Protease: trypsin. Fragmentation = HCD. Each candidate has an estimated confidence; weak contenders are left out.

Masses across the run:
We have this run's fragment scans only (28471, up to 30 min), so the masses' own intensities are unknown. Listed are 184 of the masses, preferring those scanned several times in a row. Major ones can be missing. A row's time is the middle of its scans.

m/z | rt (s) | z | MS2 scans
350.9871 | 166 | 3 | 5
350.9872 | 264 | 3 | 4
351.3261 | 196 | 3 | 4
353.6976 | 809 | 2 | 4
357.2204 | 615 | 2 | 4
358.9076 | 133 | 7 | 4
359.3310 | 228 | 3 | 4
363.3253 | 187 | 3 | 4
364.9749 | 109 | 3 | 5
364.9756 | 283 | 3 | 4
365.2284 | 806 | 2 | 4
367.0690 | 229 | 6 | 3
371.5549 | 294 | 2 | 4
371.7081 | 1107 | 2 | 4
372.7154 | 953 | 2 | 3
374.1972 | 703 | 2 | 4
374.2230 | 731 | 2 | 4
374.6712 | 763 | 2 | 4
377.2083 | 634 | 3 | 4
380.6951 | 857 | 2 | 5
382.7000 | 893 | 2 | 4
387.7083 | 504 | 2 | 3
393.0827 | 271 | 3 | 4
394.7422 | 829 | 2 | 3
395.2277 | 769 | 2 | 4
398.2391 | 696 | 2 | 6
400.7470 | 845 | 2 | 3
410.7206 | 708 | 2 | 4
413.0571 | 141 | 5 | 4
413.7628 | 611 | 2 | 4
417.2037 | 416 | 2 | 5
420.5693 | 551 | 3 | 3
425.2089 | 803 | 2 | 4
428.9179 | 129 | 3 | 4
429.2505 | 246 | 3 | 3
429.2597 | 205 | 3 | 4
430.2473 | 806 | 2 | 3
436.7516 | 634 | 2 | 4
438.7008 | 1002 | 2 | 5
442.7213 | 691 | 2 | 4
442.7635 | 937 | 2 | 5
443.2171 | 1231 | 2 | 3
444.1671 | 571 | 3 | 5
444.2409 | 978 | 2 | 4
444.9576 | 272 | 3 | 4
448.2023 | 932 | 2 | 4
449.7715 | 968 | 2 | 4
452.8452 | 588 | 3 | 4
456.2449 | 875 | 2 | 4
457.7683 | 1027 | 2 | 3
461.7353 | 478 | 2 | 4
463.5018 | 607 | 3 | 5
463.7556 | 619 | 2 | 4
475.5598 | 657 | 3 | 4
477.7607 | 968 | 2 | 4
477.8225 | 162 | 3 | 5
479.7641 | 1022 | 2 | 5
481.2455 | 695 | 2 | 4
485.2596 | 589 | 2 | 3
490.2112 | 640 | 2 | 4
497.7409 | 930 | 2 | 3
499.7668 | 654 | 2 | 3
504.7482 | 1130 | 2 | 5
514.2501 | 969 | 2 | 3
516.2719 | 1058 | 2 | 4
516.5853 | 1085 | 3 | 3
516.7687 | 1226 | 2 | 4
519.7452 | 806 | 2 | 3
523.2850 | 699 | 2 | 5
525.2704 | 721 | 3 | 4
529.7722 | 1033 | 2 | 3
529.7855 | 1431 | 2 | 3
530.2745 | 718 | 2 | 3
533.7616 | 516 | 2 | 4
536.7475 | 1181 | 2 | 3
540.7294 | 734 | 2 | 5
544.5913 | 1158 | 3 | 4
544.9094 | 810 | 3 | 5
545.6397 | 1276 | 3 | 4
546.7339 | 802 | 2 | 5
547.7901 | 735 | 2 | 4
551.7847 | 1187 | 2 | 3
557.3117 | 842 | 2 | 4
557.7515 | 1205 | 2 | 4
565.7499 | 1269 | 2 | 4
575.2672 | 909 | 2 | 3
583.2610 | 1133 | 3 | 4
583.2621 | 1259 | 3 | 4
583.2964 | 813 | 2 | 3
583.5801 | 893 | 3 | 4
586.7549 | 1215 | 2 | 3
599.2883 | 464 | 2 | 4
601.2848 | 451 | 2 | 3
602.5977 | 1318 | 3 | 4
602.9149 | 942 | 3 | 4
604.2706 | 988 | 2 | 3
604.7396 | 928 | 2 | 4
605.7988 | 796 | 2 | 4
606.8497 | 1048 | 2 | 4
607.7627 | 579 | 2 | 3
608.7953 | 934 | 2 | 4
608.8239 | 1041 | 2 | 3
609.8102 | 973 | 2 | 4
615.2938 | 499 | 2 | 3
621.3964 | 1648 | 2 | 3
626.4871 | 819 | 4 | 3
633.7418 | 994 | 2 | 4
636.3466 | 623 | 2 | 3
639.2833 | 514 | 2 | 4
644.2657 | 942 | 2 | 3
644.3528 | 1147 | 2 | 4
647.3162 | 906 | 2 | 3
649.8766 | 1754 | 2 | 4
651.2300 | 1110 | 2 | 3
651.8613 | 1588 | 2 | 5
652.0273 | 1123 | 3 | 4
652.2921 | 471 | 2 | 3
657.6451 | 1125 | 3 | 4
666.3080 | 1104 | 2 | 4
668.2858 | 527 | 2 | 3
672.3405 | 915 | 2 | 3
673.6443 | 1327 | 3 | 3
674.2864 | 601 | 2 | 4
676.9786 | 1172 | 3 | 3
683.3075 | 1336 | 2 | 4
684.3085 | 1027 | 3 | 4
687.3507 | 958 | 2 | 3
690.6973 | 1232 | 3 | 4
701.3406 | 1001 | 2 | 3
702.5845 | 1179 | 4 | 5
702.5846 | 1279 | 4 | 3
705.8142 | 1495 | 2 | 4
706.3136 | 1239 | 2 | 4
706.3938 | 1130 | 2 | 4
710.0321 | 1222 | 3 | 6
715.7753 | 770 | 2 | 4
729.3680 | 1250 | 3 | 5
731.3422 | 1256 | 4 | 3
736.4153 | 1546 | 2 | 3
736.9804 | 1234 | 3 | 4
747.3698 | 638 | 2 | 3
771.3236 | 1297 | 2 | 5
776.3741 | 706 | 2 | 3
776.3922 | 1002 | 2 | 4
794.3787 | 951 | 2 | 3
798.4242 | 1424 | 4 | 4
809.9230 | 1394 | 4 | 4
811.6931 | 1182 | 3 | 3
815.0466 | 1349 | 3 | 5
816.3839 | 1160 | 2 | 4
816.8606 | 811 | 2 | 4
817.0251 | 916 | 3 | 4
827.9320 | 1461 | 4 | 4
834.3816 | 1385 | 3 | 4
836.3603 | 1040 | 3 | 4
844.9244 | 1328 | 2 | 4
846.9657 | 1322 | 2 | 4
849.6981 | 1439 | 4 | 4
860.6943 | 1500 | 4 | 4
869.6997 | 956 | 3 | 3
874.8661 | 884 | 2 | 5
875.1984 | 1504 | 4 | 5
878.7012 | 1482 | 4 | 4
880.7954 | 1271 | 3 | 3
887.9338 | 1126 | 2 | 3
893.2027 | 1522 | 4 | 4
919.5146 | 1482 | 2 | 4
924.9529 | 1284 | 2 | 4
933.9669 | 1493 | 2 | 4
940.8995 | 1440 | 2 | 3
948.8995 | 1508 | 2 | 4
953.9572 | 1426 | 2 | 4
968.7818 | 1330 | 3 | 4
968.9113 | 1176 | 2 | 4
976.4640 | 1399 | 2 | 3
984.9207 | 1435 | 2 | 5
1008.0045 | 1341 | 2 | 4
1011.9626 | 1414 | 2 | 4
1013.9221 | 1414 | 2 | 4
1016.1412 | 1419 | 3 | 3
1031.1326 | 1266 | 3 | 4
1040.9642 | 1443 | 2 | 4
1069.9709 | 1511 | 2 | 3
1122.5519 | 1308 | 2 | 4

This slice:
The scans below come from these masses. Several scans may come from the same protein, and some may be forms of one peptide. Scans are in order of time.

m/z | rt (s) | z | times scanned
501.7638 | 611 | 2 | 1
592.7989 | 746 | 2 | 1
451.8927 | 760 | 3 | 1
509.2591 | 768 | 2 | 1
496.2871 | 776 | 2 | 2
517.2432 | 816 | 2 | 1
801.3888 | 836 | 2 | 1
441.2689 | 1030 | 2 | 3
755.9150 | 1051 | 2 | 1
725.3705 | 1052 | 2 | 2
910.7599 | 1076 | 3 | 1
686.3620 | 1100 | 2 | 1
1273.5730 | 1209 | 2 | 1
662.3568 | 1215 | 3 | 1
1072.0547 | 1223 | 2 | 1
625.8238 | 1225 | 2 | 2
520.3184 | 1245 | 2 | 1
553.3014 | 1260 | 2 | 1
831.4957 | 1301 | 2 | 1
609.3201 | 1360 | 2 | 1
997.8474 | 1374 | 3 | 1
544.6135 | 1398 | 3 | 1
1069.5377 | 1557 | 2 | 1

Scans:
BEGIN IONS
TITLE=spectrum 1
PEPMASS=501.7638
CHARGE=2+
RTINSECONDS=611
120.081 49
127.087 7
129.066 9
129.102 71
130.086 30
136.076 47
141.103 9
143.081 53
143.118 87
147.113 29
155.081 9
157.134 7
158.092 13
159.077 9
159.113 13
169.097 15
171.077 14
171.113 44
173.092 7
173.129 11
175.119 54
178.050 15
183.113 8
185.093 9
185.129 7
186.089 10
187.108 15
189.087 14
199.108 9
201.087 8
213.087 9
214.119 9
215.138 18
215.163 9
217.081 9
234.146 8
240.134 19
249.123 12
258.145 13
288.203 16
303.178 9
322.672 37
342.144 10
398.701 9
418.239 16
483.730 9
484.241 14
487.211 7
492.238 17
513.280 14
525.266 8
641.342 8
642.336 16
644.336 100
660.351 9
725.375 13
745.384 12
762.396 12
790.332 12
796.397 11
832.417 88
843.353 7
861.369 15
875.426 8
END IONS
Rank 1: AVSTPEVSGR 99%
Matched peaks: 644.336 y6 | 832.417 y8 | 143.118 a2 | 175.119 y1 | 171.113 b2 | 322.672 y6 2+ | 240.134 b3-H2O | 418.239 y4 | 258.145 b3 | 158.092 y1-NH3 | 745.384 y7

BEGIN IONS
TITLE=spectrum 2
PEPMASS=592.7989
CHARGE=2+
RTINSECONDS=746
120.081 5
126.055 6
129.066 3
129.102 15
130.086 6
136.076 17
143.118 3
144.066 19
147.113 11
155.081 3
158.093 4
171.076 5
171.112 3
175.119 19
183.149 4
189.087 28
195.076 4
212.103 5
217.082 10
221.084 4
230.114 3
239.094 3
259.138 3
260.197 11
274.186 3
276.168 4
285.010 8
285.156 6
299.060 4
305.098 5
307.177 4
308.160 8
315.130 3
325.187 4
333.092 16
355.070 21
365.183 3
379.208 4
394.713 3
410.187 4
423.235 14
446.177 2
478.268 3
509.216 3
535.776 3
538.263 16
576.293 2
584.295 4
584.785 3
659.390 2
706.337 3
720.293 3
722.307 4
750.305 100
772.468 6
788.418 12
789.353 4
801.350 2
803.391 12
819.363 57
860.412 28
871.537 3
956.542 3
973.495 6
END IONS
Rank 1: NPLGPSESEVR 99%
Matched peaks: 860.412 y8 | 175.119 y1 | 803.391 y7 | 308.160 b3-NH3 | 973.495 y9 | 212.103 b2 | 325.187 b3 | 158.093 y1-NH3 | 307.177 b3-H2O | 195.076 b2-NH3 | 365.183 b4-NH3 | 706.337 y6 | 274.186 y2 | 535.776 y10 2+

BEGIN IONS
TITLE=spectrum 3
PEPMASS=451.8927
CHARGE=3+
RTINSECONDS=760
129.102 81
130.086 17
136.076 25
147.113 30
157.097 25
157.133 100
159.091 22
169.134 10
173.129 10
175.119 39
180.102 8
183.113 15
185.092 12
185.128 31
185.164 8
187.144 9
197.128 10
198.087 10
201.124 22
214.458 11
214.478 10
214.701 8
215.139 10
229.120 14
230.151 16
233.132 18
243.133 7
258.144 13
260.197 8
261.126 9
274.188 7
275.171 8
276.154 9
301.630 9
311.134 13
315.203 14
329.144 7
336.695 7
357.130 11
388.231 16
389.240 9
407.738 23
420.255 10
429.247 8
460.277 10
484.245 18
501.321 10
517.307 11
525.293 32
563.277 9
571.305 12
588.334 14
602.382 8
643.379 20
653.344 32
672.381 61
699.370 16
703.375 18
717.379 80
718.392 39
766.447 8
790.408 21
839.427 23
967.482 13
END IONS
Rank 1: LDGTGAWQHNVR 99%
Matched peaks: 175.119 y1 | 525.293 y4 | 653.344 y5 | 839.427 y6 | 159.091 immonium W | 201.124 a2 | 484.245 y8 2+ | 388.231 y3 | 229.120 b2 | 967.482 y8 | 258.144 a3 | 563.277 y10 2+ | 274.188 y2
Probable co-eluting peptide: ALEQALEK/2 at m/z 451.25, with 147.113 y1 | 185.128 b2 | 276.154 y2 | 389.240 y3 | 460.277 y4 | 588.334 y5 | 717.379 y6

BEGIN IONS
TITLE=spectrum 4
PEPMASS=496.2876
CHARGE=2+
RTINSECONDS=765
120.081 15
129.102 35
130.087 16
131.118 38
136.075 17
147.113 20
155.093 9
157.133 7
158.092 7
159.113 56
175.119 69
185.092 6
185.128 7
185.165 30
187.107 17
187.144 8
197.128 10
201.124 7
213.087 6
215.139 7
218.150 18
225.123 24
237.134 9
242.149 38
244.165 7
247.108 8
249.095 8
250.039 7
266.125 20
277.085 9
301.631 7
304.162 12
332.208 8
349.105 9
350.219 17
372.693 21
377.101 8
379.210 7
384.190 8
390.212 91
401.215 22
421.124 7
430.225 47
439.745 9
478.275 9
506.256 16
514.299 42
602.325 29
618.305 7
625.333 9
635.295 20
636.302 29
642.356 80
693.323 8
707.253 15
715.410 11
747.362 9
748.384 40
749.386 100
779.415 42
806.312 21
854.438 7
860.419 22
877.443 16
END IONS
Rank 1: LVHQLPER 99%
Matched peaks: 390.212 y6 2+ | 642.356 y5 | 175.119 y1 | 779.415 y6 | 514.299 y4 | 185.165 a2 | 401.215 y3 | 350.219 b3 | 304.162 y2 | 478.275 b4 | 439.745 y7 2+ | 625.333 y5-NH3 | 332.208 b3-H2O | 384.190 y3-NH3 | 158.092 y1-NH3 | 379.210 int. HQL

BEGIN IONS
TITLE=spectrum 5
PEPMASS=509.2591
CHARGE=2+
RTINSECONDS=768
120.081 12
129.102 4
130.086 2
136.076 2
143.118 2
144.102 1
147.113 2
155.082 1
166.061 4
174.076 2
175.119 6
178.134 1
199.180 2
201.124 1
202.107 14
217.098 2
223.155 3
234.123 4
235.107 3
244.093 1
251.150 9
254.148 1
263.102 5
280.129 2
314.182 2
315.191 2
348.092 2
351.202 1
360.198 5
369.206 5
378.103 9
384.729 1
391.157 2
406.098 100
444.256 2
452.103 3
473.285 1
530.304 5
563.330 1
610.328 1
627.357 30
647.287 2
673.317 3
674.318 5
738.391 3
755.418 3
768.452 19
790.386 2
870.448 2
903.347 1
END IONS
Rank 1: FDQPGLGQR 99%
Matched peaks: 627.357 y6 | 120.081 immonium F | 175.119 y1 | 360.198 y3 | 530.304 y5 | 263.102 b2 | 738.391 y7-NH3 | 235.107 a2 | 755.418 y7 | 314.182 y6 2+ | 870.448 y8 | 391.157 b3 | 610.328 y6-NH3 | 473.285 y4

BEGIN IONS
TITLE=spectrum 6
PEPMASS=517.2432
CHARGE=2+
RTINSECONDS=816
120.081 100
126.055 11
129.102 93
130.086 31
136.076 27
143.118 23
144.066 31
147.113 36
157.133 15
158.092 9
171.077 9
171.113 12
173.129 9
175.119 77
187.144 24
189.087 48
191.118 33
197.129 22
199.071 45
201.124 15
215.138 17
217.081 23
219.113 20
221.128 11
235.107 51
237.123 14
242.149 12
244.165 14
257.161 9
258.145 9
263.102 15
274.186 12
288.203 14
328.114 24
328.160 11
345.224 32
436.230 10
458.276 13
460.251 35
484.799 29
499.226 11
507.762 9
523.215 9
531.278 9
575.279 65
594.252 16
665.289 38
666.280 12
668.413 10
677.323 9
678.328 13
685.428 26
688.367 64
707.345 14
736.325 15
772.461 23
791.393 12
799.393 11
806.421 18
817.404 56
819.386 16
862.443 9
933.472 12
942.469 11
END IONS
Rank 1: DTELDDAVR 99%
Matched peaks: 175.119 y1 | 575.279 y5 | 688.367 y6 | 817.404 y7 | 189.087 a2 | 199.071 b2-H2O | 460.251 y4 | 345.224 y3 | 328.114 b3-H2O | 217.081 b2 | 274.186 y2 | 799.393 y7-H2O | 158.092 y1-NH3 | 257.161 y2-NH3

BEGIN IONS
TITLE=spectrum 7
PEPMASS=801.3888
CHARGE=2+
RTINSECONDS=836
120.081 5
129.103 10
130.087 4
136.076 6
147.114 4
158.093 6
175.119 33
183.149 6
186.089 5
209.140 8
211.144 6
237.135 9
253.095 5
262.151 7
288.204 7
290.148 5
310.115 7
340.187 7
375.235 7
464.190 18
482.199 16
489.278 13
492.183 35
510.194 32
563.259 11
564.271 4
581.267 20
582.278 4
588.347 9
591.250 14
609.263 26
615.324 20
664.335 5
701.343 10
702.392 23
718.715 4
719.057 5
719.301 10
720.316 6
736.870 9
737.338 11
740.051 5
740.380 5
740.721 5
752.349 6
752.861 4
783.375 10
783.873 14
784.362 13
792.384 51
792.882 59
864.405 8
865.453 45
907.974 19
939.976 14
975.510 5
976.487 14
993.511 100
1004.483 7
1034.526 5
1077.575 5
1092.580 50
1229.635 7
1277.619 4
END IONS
Rank 1: none found

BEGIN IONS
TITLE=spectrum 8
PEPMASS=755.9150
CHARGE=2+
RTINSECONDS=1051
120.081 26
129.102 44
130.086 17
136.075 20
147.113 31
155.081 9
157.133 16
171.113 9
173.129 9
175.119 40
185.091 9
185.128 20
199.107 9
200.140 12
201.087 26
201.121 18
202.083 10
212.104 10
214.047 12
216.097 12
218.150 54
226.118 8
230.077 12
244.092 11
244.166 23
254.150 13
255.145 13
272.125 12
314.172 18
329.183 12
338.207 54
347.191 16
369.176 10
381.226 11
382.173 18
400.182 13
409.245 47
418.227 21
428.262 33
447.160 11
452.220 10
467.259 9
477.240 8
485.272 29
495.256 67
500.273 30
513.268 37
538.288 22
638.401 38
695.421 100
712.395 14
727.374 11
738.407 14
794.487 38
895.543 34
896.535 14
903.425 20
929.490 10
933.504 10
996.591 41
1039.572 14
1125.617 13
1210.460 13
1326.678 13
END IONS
Rank 1: LASNETTVGPLPGVR 99%
Matched peaks: 695.421 y7 | 996.591 y10 | 175.119 y1 | 638.401 y6 | 794.487 y8 | 895.543 y9 | 428.262 y4 | 244.166 a3 | 185.128 b2 | 157.133 a2 | 1125.617 y11 | 254.150 b3-H2O | 1326.678 y13 | 369.176 b4-NH3

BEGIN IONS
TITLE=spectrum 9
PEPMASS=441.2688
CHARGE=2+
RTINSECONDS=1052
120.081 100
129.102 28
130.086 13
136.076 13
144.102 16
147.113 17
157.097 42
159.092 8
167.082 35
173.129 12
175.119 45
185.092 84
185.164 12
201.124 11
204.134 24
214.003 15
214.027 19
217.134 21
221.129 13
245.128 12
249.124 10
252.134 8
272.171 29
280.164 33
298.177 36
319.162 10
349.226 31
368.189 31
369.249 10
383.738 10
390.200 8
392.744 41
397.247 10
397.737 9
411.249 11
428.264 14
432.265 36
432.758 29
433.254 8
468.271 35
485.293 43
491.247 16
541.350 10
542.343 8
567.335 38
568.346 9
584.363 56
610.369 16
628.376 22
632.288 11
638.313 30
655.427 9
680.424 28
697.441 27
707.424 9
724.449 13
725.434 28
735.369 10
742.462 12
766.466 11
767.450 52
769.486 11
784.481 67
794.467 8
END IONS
Rank 1: no reliable match

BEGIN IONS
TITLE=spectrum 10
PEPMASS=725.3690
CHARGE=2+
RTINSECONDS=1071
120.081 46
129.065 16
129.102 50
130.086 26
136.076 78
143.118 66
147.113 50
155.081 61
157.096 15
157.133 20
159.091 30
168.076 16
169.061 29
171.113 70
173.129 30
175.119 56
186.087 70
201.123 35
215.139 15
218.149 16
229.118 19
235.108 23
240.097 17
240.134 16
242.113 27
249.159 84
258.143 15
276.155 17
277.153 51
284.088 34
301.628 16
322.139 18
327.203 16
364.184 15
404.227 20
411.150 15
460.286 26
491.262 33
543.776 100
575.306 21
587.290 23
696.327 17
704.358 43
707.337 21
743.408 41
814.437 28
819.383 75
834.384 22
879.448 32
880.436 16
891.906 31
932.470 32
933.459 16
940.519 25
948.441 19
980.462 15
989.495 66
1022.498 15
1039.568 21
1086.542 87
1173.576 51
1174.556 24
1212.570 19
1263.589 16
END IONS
Rank 1: LYSPGIDEDTALR 99%
Matched peaks: 543.776 y10 2+ | 1086.542 y10 | 249.159 a2 | 136.076 immonium Y | 819.383 y7 | 989.495 y9 | 175.119 y1 | 1173.576 y11 | 277.153 b2 | 704.358 y6 | 932.470 y8 | 242.113 int. SPG | 460.286 y4 | 587.290 y11 2+ | 364.184 b3

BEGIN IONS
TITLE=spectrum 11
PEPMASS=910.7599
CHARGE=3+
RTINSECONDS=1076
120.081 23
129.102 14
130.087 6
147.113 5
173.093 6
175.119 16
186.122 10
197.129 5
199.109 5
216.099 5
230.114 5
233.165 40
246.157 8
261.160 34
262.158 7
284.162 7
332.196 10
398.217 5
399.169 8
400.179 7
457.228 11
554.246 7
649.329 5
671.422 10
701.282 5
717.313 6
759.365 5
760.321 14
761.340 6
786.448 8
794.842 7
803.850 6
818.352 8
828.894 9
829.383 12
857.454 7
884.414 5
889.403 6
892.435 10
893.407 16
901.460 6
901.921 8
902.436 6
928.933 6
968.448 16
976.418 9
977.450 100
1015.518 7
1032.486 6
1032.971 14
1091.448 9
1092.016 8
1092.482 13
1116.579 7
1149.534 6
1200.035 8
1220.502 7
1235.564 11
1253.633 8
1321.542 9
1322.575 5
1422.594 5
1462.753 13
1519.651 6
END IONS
Rank 1: LFATDTQPAEGGSSDHTNDDLAQIAR 99%
Matched peaks: 977.450 y19 2+ | 233.165 a2 | 261.160 b2 | 120.081 immonium F | 893.407 y17 2+ | 968.448 y19-H2O 2+ | 175.119 y1 | 1032.971 y20-NH3 2+ | 1235.564 y24 2+ | 671.422 y6 | 332.196 b3 | 828.894 y16 2+ | 1253.633 y11 | 1200.035 y23 2+ | 1092.016 y21 2+ | 246.157 y2 | 786.448 y7 | 1015.518 y9 | 1116.579 y10 | 1149.534 y22 2+ | 901.460 y8 | 928.933 y18 2+ | 1032.486 y20-H2O 2+ | 173.093 int. AT | 649.329 b6 | 884.414 y17-H2O 2+ | 759.365 b7-H2O | 230.114 int. TQ | 216.099 int. TN

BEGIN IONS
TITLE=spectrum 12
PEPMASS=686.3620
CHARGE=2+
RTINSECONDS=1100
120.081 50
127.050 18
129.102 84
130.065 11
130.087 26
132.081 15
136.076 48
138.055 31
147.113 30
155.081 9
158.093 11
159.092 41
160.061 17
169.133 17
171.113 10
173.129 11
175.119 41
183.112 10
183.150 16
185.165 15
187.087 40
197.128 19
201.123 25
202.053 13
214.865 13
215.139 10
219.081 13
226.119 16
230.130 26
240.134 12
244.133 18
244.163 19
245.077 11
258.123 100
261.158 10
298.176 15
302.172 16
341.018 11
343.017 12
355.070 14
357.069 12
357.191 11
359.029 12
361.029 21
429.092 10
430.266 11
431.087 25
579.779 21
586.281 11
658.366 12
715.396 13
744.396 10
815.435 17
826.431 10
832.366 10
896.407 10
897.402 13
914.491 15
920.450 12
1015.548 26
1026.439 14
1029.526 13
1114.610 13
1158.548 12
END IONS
Rank 1: AWVTAQGLDKPVS 90%
Matched peaks: 258.123 b2 | 159.092 immonium W | 230.130 a2 | 1015.548 y10 | 302.172 y3 | 914.491 y9 | 715.396 y7 | 1114.610 y11 | 658.366 y6 | 430.266 y4 | 357.191 b3 | 826.431 y8-NH3

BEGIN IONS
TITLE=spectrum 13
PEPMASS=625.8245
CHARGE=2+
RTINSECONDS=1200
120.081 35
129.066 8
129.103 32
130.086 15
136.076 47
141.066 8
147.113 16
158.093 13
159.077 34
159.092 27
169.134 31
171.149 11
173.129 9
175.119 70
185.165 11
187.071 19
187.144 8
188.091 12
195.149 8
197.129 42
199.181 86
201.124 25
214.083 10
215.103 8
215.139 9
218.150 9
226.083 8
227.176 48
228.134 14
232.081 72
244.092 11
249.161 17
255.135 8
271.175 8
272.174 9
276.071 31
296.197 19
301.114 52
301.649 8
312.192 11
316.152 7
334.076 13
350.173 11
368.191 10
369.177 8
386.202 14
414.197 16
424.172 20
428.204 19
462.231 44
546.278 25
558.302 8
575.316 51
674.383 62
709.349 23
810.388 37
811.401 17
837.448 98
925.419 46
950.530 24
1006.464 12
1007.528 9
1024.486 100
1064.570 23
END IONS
Rank 1: DAGGLYVLGTER 99%
Matched peaks: 837.448 y7 | 175.119 y1 | 674.383 y6 | 301.114 b4 | 575.316 y5 | 136.076 immonium Y | 462.231 y4 | 159.077 a2 | 950.530 y8 | 1064.570 y10 | 187.071 b2 | 414.197 b5 | 386.202 a5 | 228.134 int. GGL | 158.093 y1-NH3 | 244.092 b3 | 226.083 b3-H2O

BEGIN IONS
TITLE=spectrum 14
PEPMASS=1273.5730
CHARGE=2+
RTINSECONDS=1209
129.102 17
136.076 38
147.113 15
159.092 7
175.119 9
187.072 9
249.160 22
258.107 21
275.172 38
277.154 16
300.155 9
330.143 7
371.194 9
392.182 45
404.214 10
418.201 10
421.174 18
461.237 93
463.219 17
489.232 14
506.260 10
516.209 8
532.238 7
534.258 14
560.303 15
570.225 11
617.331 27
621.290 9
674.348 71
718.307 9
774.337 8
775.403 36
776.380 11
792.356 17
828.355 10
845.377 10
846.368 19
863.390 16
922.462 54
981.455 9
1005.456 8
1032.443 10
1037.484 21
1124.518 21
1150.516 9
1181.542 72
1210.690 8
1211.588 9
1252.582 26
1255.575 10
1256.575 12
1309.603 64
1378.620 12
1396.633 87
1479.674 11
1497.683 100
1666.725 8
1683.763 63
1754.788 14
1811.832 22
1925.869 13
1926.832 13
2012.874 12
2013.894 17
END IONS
Rank 1: YLDAASNGAWTSGAGSDFTGGVGEGAK 99%
Matched peaks: 1497.683 y17 | 461.237 y5 | 1396.633 y16 | 1181.542 y13 | 674.348 y8 | 1309.603 y15 | 1683.763 y18 | 922.462 y10 | 392.182 b3 | 275.172 y3 | 136.076 immonium Y | 775.403 y9 | 617.331 y7 | 1252.582 y14 | 249.160 a2 | 1811.832 y20 | 1037.484 y11 | 1124.518 y12 | 258.107 int. DAA | 846.368 b9-NH3 | 421.174 int. DFTG | 463.219 b4 | 129.102 y1-H2O | 2013.894 y22 13C | 792.356 b8 | 277.154 b2 | 863.390 b9 | 560.303 y6 | 147.113 y1 | 1754.788 y19 | 534.258 b5 | 1925.869 y21 | 1378.620 y16-H2O | 2012.874 y22 | 1479.674 y17-H2O | 1032.443 b10-NH3 | 506.260 a5 | 845.377 b9-H2O | 404.214 y4 | 187.072 int. DA | 300.155 int. LDA | 1150.516 b11 | 718.307 b7-NH3 | 621.290 b6 | 371.194 int. LDAA | 1666.725 y18-NH3 | 774.337 b8-H2O | 159.092 immonium W | 330.143 int. ASNG

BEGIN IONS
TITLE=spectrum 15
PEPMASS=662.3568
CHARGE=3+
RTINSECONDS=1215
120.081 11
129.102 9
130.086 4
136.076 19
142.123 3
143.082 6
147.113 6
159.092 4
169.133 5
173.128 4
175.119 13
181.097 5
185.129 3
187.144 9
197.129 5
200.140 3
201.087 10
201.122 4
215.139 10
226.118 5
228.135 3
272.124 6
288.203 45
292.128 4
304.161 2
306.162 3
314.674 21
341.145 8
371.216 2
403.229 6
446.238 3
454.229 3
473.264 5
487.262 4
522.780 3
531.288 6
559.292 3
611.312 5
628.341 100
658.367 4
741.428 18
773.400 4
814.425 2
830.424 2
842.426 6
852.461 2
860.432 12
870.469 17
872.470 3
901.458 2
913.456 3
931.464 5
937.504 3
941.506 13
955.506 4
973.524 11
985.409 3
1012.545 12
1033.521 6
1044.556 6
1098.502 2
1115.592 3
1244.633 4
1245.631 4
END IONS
Rank 1: ITTDKVDSIAAELPQDIR 99%
Matched peaks: 628.341 y5 | 288.203 y2 | 314.674 y5 2+ | 741.428 y6 | 870.469 y7 | 941.506 y8 | 175.119 y1 | 860.432 b8 | 1012.545 y9 | 973.524 b9 | 201.087 int. AE | 215.139 b2 | 187.144 a2 | 341.145 int. PQD | 531.288 y4 | 272.124 int. AAE | 842.426 b8-H2O | 1044.556 b10 | 403.229 y3 | 143.082 int. AA | 197.129 b2-H2O | 611.312 y5-NH3 | 226.118 int. PQ | 201.122 int. SI | 173.128 int. SI-CO | 487.262 b9 2+ | 773.400 b7 | 1245.631 b12 13C | 955.506 b9-H2O | 1244.633 b12 | 522.780 b10 2+ | 1115.592 b11 | 185.129 int. IA | 306.162 y5-NH3 2+ | 454.229 int. LPQD | 371.216 y6 2+ | 852.461 y7-H2O

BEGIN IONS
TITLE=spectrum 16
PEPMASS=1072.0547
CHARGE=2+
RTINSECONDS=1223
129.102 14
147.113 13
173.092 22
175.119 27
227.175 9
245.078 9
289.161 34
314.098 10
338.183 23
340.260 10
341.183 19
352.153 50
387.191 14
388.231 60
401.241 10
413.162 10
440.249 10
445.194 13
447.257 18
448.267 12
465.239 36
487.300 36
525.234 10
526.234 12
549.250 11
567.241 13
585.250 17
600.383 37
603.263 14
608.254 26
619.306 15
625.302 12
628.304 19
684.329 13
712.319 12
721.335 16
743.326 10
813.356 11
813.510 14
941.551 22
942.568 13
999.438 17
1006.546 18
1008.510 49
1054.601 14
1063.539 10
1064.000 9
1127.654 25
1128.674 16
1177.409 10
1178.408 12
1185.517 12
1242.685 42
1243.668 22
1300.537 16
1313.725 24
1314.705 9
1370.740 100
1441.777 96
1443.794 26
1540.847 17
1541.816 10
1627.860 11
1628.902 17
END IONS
Rank 1: TAVDESVAGADSVQNVLVVNR 99%
Matched peaks: 1370.740 y13 | 1441.777 y14 | 388.231 y3 | 1242.685 y11 | 600.383 y5 | 487.300 y4 | 289.161 y2 | 175.119 y1 | 1127.654 y10 | 1313.725 y12 | 941.551 y8 | 173.092 b2 | 1540.847 y15 | 585.250 b6-H2O | 387.191 b4 | 603.263 b6 | 1063.539 prec-NH3 2+ | 245.078 int. DE

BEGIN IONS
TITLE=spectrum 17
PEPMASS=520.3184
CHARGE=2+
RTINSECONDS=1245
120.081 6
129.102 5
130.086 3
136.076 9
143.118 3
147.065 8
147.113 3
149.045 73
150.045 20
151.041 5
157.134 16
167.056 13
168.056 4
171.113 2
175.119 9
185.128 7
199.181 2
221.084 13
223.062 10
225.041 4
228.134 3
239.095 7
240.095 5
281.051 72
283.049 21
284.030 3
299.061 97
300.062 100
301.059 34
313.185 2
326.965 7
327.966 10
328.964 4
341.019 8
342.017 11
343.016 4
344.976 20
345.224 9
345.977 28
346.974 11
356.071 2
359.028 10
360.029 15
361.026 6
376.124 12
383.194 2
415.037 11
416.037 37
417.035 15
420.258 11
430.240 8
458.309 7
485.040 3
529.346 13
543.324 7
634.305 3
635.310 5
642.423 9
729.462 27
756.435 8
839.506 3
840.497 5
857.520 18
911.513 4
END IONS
Rank 1: GLINVLPTGR 90%
Matched peaks: 175.119 y1 | 430.240 y4 | 756.435 y7 | 543.324 y5 | 143.118 a2 | 171.113 b2 | 313.185 y6-NH3 2+

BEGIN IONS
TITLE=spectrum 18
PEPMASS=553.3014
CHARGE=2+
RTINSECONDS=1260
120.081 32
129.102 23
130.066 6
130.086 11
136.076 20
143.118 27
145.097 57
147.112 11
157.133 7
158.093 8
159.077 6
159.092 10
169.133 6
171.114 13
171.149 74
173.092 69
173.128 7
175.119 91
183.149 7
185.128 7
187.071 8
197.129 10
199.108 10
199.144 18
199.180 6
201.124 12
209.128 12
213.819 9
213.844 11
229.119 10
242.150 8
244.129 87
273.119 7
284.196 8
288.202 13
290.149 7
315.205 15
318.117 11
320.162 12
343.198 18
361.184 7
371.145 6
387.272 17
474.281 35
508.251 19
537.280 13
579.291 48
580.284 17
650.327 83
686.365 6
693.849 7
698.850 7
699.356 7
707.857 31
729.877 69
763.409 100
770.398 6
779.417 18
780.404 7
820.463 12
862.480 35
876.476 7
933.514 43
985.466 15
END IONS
Rank 1: TAAVLAAFADR 99%
Matched peaks: 763.409 y7 | 175.119 y1 | 244.129 b3 | 650.327 y6 | 173.092 b2 | 145.097 a2 | 579.291 y5 | 933.514 y9 | 862.480 y8 | 120.081 immonium F | 143.118 int. AV-CO | 508.251 y4 | 343.198 b4 | 315.205 a4 | 171.114 int. AV | 158.093 y1-NH3 | 284.196 int. AVL | 187.071 int. AD | 242.150 int. AAV | 290.149 y2 | 361.184 y3 | 157.133 int. LA-CO | 273.119 y2-NH3 | 185.128 int. LA | 159.077 int. AD-CO

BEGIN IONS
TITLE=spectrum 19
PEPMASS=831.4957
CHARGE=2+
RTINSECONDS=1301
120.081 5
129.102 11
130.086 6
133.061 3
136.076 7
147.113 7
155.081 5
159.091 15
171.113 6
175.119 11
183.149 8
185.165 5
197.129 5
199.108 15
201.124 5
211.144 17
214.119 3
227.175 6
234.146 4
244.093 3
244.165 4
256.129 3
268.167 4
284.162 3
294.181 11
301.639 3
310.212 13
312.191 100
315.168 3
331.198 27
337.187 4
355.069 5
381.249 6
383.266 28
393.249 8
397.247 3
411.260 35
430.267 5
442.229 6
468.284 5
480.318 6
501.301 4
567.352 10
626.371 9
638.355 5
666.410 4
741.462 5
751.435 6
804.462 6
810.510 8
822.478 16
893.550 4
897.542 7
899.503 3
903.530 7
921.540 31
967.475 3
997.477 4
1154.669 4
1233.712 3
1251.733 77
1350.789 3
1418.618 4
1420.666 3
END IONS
Rank 1: TPLVPGTVSPVLAVPSK 99%
Matched peaks: 312.191 b3 | 1251.733 y13 | 411.260 b4 | 383.266 a4 | 331.198 y3 | 211.144 int. PL | 199.108 b2 | 310.212 int. PLV | 129.102 y1-H2O | 294.181 b3-H2O | 626.371 y13 2+ | 183.149 int. PL-CO | 810.510 y8 | 393.249 b4-H2O | 147.113 y1 | 897.542 y9 | 171.113 a2 | 480.318 int. PVLAV | 130.086 y1-NH3 | 381.249 int. PVLA | 442.229 int. PGTVS | 430.267 y4 | 201.124 int. TV | 155.081 int. PG | 197.129 int. VP | 268.167 int. AVP | 1154.669 y12 | 501.301 y5 | 234.146 y2 | 256.129 int. PGT | 1233.712 y13-H2O | 1350.789 y14 | 284.162 int. VSP | 397.247 y8-NH3 2+

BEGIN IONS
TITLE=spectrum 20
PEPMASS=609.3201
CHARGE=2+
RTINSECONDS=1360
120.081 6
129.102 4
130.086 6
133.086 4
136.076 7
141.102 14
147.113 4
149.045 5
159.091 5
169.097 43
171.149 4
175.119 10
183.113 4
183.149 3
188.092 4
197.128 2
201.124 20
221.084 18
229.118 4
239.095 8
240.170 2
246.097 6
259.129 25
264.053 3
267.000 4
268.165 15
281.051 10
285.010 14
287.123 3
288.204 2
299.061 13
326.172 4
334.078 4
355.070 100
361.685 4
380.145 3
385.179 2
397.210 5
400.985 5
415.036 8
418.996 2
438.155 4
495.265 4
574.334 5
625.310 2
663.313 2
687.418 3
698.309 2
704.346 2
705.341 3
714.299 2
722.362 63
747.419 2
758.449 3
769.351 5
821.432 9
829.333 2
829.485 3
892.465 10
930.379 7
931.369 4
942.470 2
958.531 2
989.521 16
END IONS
Rank 1: DLPAVPTWYR 99%
Matched peaks: 722.362 y5 | 201.124 a2 | 989.521 y8 | 268.165 int. PAV | 175.119 y1 | 892.465 y7 | 821.432 y6 | 136.076 immonium Y | 397.210 b4 | 159.091 immonium W | 326.172 b3 | 495.265 y8 2+ | 361.685 y5 2+ | 229.118 b2 | 705.341 y5-NH3 | 704.346 y5-H2O | 625.310 y4

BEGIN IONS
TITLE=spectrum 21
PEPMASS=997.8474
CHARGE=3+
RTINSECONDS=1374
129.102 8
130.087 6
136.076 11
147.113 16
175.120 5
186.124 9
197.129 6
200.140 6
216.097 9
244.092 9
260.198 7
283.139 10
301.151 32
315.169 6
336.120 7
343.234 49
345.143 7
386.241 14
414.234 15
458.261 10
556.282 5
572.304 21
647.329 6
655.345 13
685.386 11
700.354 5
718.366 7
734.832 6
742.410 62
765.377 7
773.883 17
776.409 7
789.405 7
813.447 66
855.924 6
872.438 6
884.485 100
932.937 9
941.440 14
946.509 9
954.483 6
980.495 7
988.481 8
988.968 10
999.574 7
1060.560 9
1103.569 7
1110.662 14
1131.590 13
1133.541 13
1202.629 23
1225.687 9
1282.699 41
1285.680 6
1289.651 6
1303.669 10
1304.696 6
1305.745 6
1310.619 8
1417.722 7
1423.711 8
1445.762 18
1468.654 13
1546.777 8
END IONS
Rank 1: VSNLPAGHGLNAATNEYGDLLAAGINDPVK 99%
Matched peaks: 884.485 y9 | 813.447 y8 | 742.410 y7 | 343.234 y3 | 1282.699 y13 | 301.151 b3 | 1202.629 b13 | 572.304 y5 | 1445.762 y14 | 773.883 b16 2+ | 147.113 y1 | 414.234 b4 | 941.440 b19 2+ | 1110.662 y11 | 386.241 a4 | 1131.590 b12 | 685.386 y6 | 136.076 immonium Y | 1303.669 b14 | 458.261 y4 | 988.968 b20-H2O 2+ | 283.139 b3-H2O | 946.509 b10 | 244.092 int. NE | 1225.687 y12 | 216.097 int. TN | 1060.560 b11 | 129.102 y1-H2O | 765.377 b16-NH3 2+ | 776.409 b8 | 345.143 int. TNE | 336.120 int. YGD | 1417.722 b15 | 130.087 y1-NH3 | 315.169 int. SNL | 197.129 int. PV | 1289.651 y26 2+ | 700.354 b15-H2O 2+

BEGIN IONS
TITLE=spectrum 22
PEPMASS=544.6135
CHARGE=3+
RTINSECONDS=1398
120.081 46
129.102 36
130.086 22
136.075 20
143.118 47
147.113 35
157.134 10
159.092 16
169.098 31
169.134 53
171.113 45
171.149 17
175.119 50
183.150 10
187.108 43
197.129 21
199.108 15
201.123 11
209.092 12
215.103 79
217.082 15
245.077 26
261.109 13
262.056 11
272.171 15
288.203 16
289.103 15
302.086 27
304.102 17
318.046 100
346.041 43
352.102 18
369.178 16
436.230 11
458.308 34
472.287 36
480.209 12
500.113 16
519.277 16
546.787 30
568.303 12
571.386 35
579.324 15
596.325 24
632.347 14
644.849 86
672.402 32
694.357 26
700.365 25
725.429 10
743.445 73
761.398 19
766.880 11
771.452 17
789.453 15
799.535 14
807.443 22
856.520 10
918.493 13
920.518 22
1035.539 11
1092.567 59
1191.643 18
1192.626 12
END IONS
Rank 1: VDEPVGDLLDRFEK 99%
Matched peaks: 644.849 y11 2+ | 215.103 b2 | 1092.567 y9 | 120.081 immonium F | 187.108 a2 | 129.102 y1-H2O | 147.113 y1 | 546.787 y9 2+ | 694.357 y5 | 700.365 y12-H2O 2+ | 596.325 y10 2+ | 920.518 y7 | 130.086 y1-NH3 | 807.443 y6 | 1191.643 y10 | 369.178 int. PVGD | 579.324 y4 | 1035.539 y8 | 766.880 y13 2+

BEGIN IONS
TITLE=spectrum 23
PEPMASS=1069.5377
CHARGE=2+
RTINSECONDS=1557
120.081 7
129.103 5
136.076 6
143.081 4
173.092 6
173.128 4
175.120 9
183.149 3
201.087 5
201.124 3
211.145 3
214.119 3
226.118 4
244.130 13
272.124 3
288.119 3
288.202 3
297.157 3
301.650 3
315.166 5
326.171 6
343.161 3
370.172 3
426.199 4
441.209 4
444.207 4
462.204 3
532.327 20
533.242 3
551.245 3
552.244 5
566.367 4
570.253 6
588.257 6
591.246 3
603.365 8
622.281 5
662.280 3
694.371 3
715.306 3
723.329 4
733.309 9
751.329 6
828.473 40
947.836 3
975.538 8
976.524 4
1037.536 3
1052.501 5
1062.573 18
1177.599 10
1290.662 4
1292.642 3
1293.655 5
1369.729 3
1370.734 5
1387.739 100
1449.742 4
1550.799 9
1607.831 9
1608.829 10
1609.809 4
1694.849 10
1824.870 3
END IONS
Rank 1: TAAAESGYPLDSFPGAAPFLR 99%
Matched peaks: 1387.739 y13 | 828.473 y8 | 532.327 y4 | 1062.573 y10 | 244.130 b3 | 1608.829 y15 13C | 1694.849 y16 | 1177.599 y11 | 175.120 y1 | 733.309 b8-H2O | 1607.831 y15 | 1550.799 y14 | 603.365 y5 | 975.538 y9 | 120.081 immonium F | 173.092 b2 | 588.257 b7 | 751.329 b8 | 326.171 int. PLD | 570.253 b7-H2O | 136.076 immonium Y | 315.166 b4 | 201.087 int. AE | 444.207 b5 | 426.199 b5-H2O | 143.081 int. AA | 723.329 a8 | 226.118 b3-H2O | 343.161 int. AAAE | 211.145 int. PL | 272.124 int. AAE | 694.371 y13 2+ | 183.149 int. PL-CO | 1369.729 y13-H2O | 288.202 y2 | 214.119 int. AAA | 297.157 b4-H2O | 288.119 int. AES

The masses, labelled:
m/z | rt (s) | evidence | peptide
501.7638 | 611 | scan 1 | AVSTPEVSGR
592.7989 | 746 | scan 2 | NPLGPSESEVR
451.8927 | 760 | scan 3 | LDGTGAWQHNVR
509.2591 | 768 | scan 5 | FDQPGLGQR
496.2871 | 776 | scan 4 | LVHQLPER
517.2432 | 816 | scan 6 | DTELDDAVR
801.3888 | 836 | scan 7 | unlabelled
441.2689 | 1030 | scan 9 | unlabelled
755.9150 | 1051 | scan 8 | LASNETTVGPLPGVR
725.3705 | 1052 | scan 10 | LYSPGIDEDTALR
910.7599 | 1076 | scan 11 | LFATDTQPAEGGSSDHTNDDLAQIAR
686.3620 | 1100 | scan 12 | AWVTAQGLDKPVS
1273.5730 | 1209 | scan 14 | YLDAASNGAWTSGAGSDFTGGVGEGAK
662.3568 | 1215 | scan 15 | ITTDKVDSIAAELPQDIR
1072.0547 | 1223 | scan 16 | TAVDESVAGADSVQNVLVVNR
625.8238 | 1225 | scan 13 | DAGGLYVLGTER
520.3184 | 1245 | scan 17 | GLINVLPTGR
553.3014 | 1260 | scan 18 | TAAVLAAFADR
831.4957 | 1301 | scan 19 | TPLVPGTVSPVLAVPSK
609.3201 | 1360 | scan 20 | DLPAVPTWYR
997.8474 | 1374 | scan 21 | VSNLPAGHGLNAATNEYGDLLAAGINDPVK
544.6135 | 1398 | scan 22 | VDEPVGDLLDRFEK
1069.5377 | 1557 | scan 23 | TAAAESGYPLDSFPGAAPFLR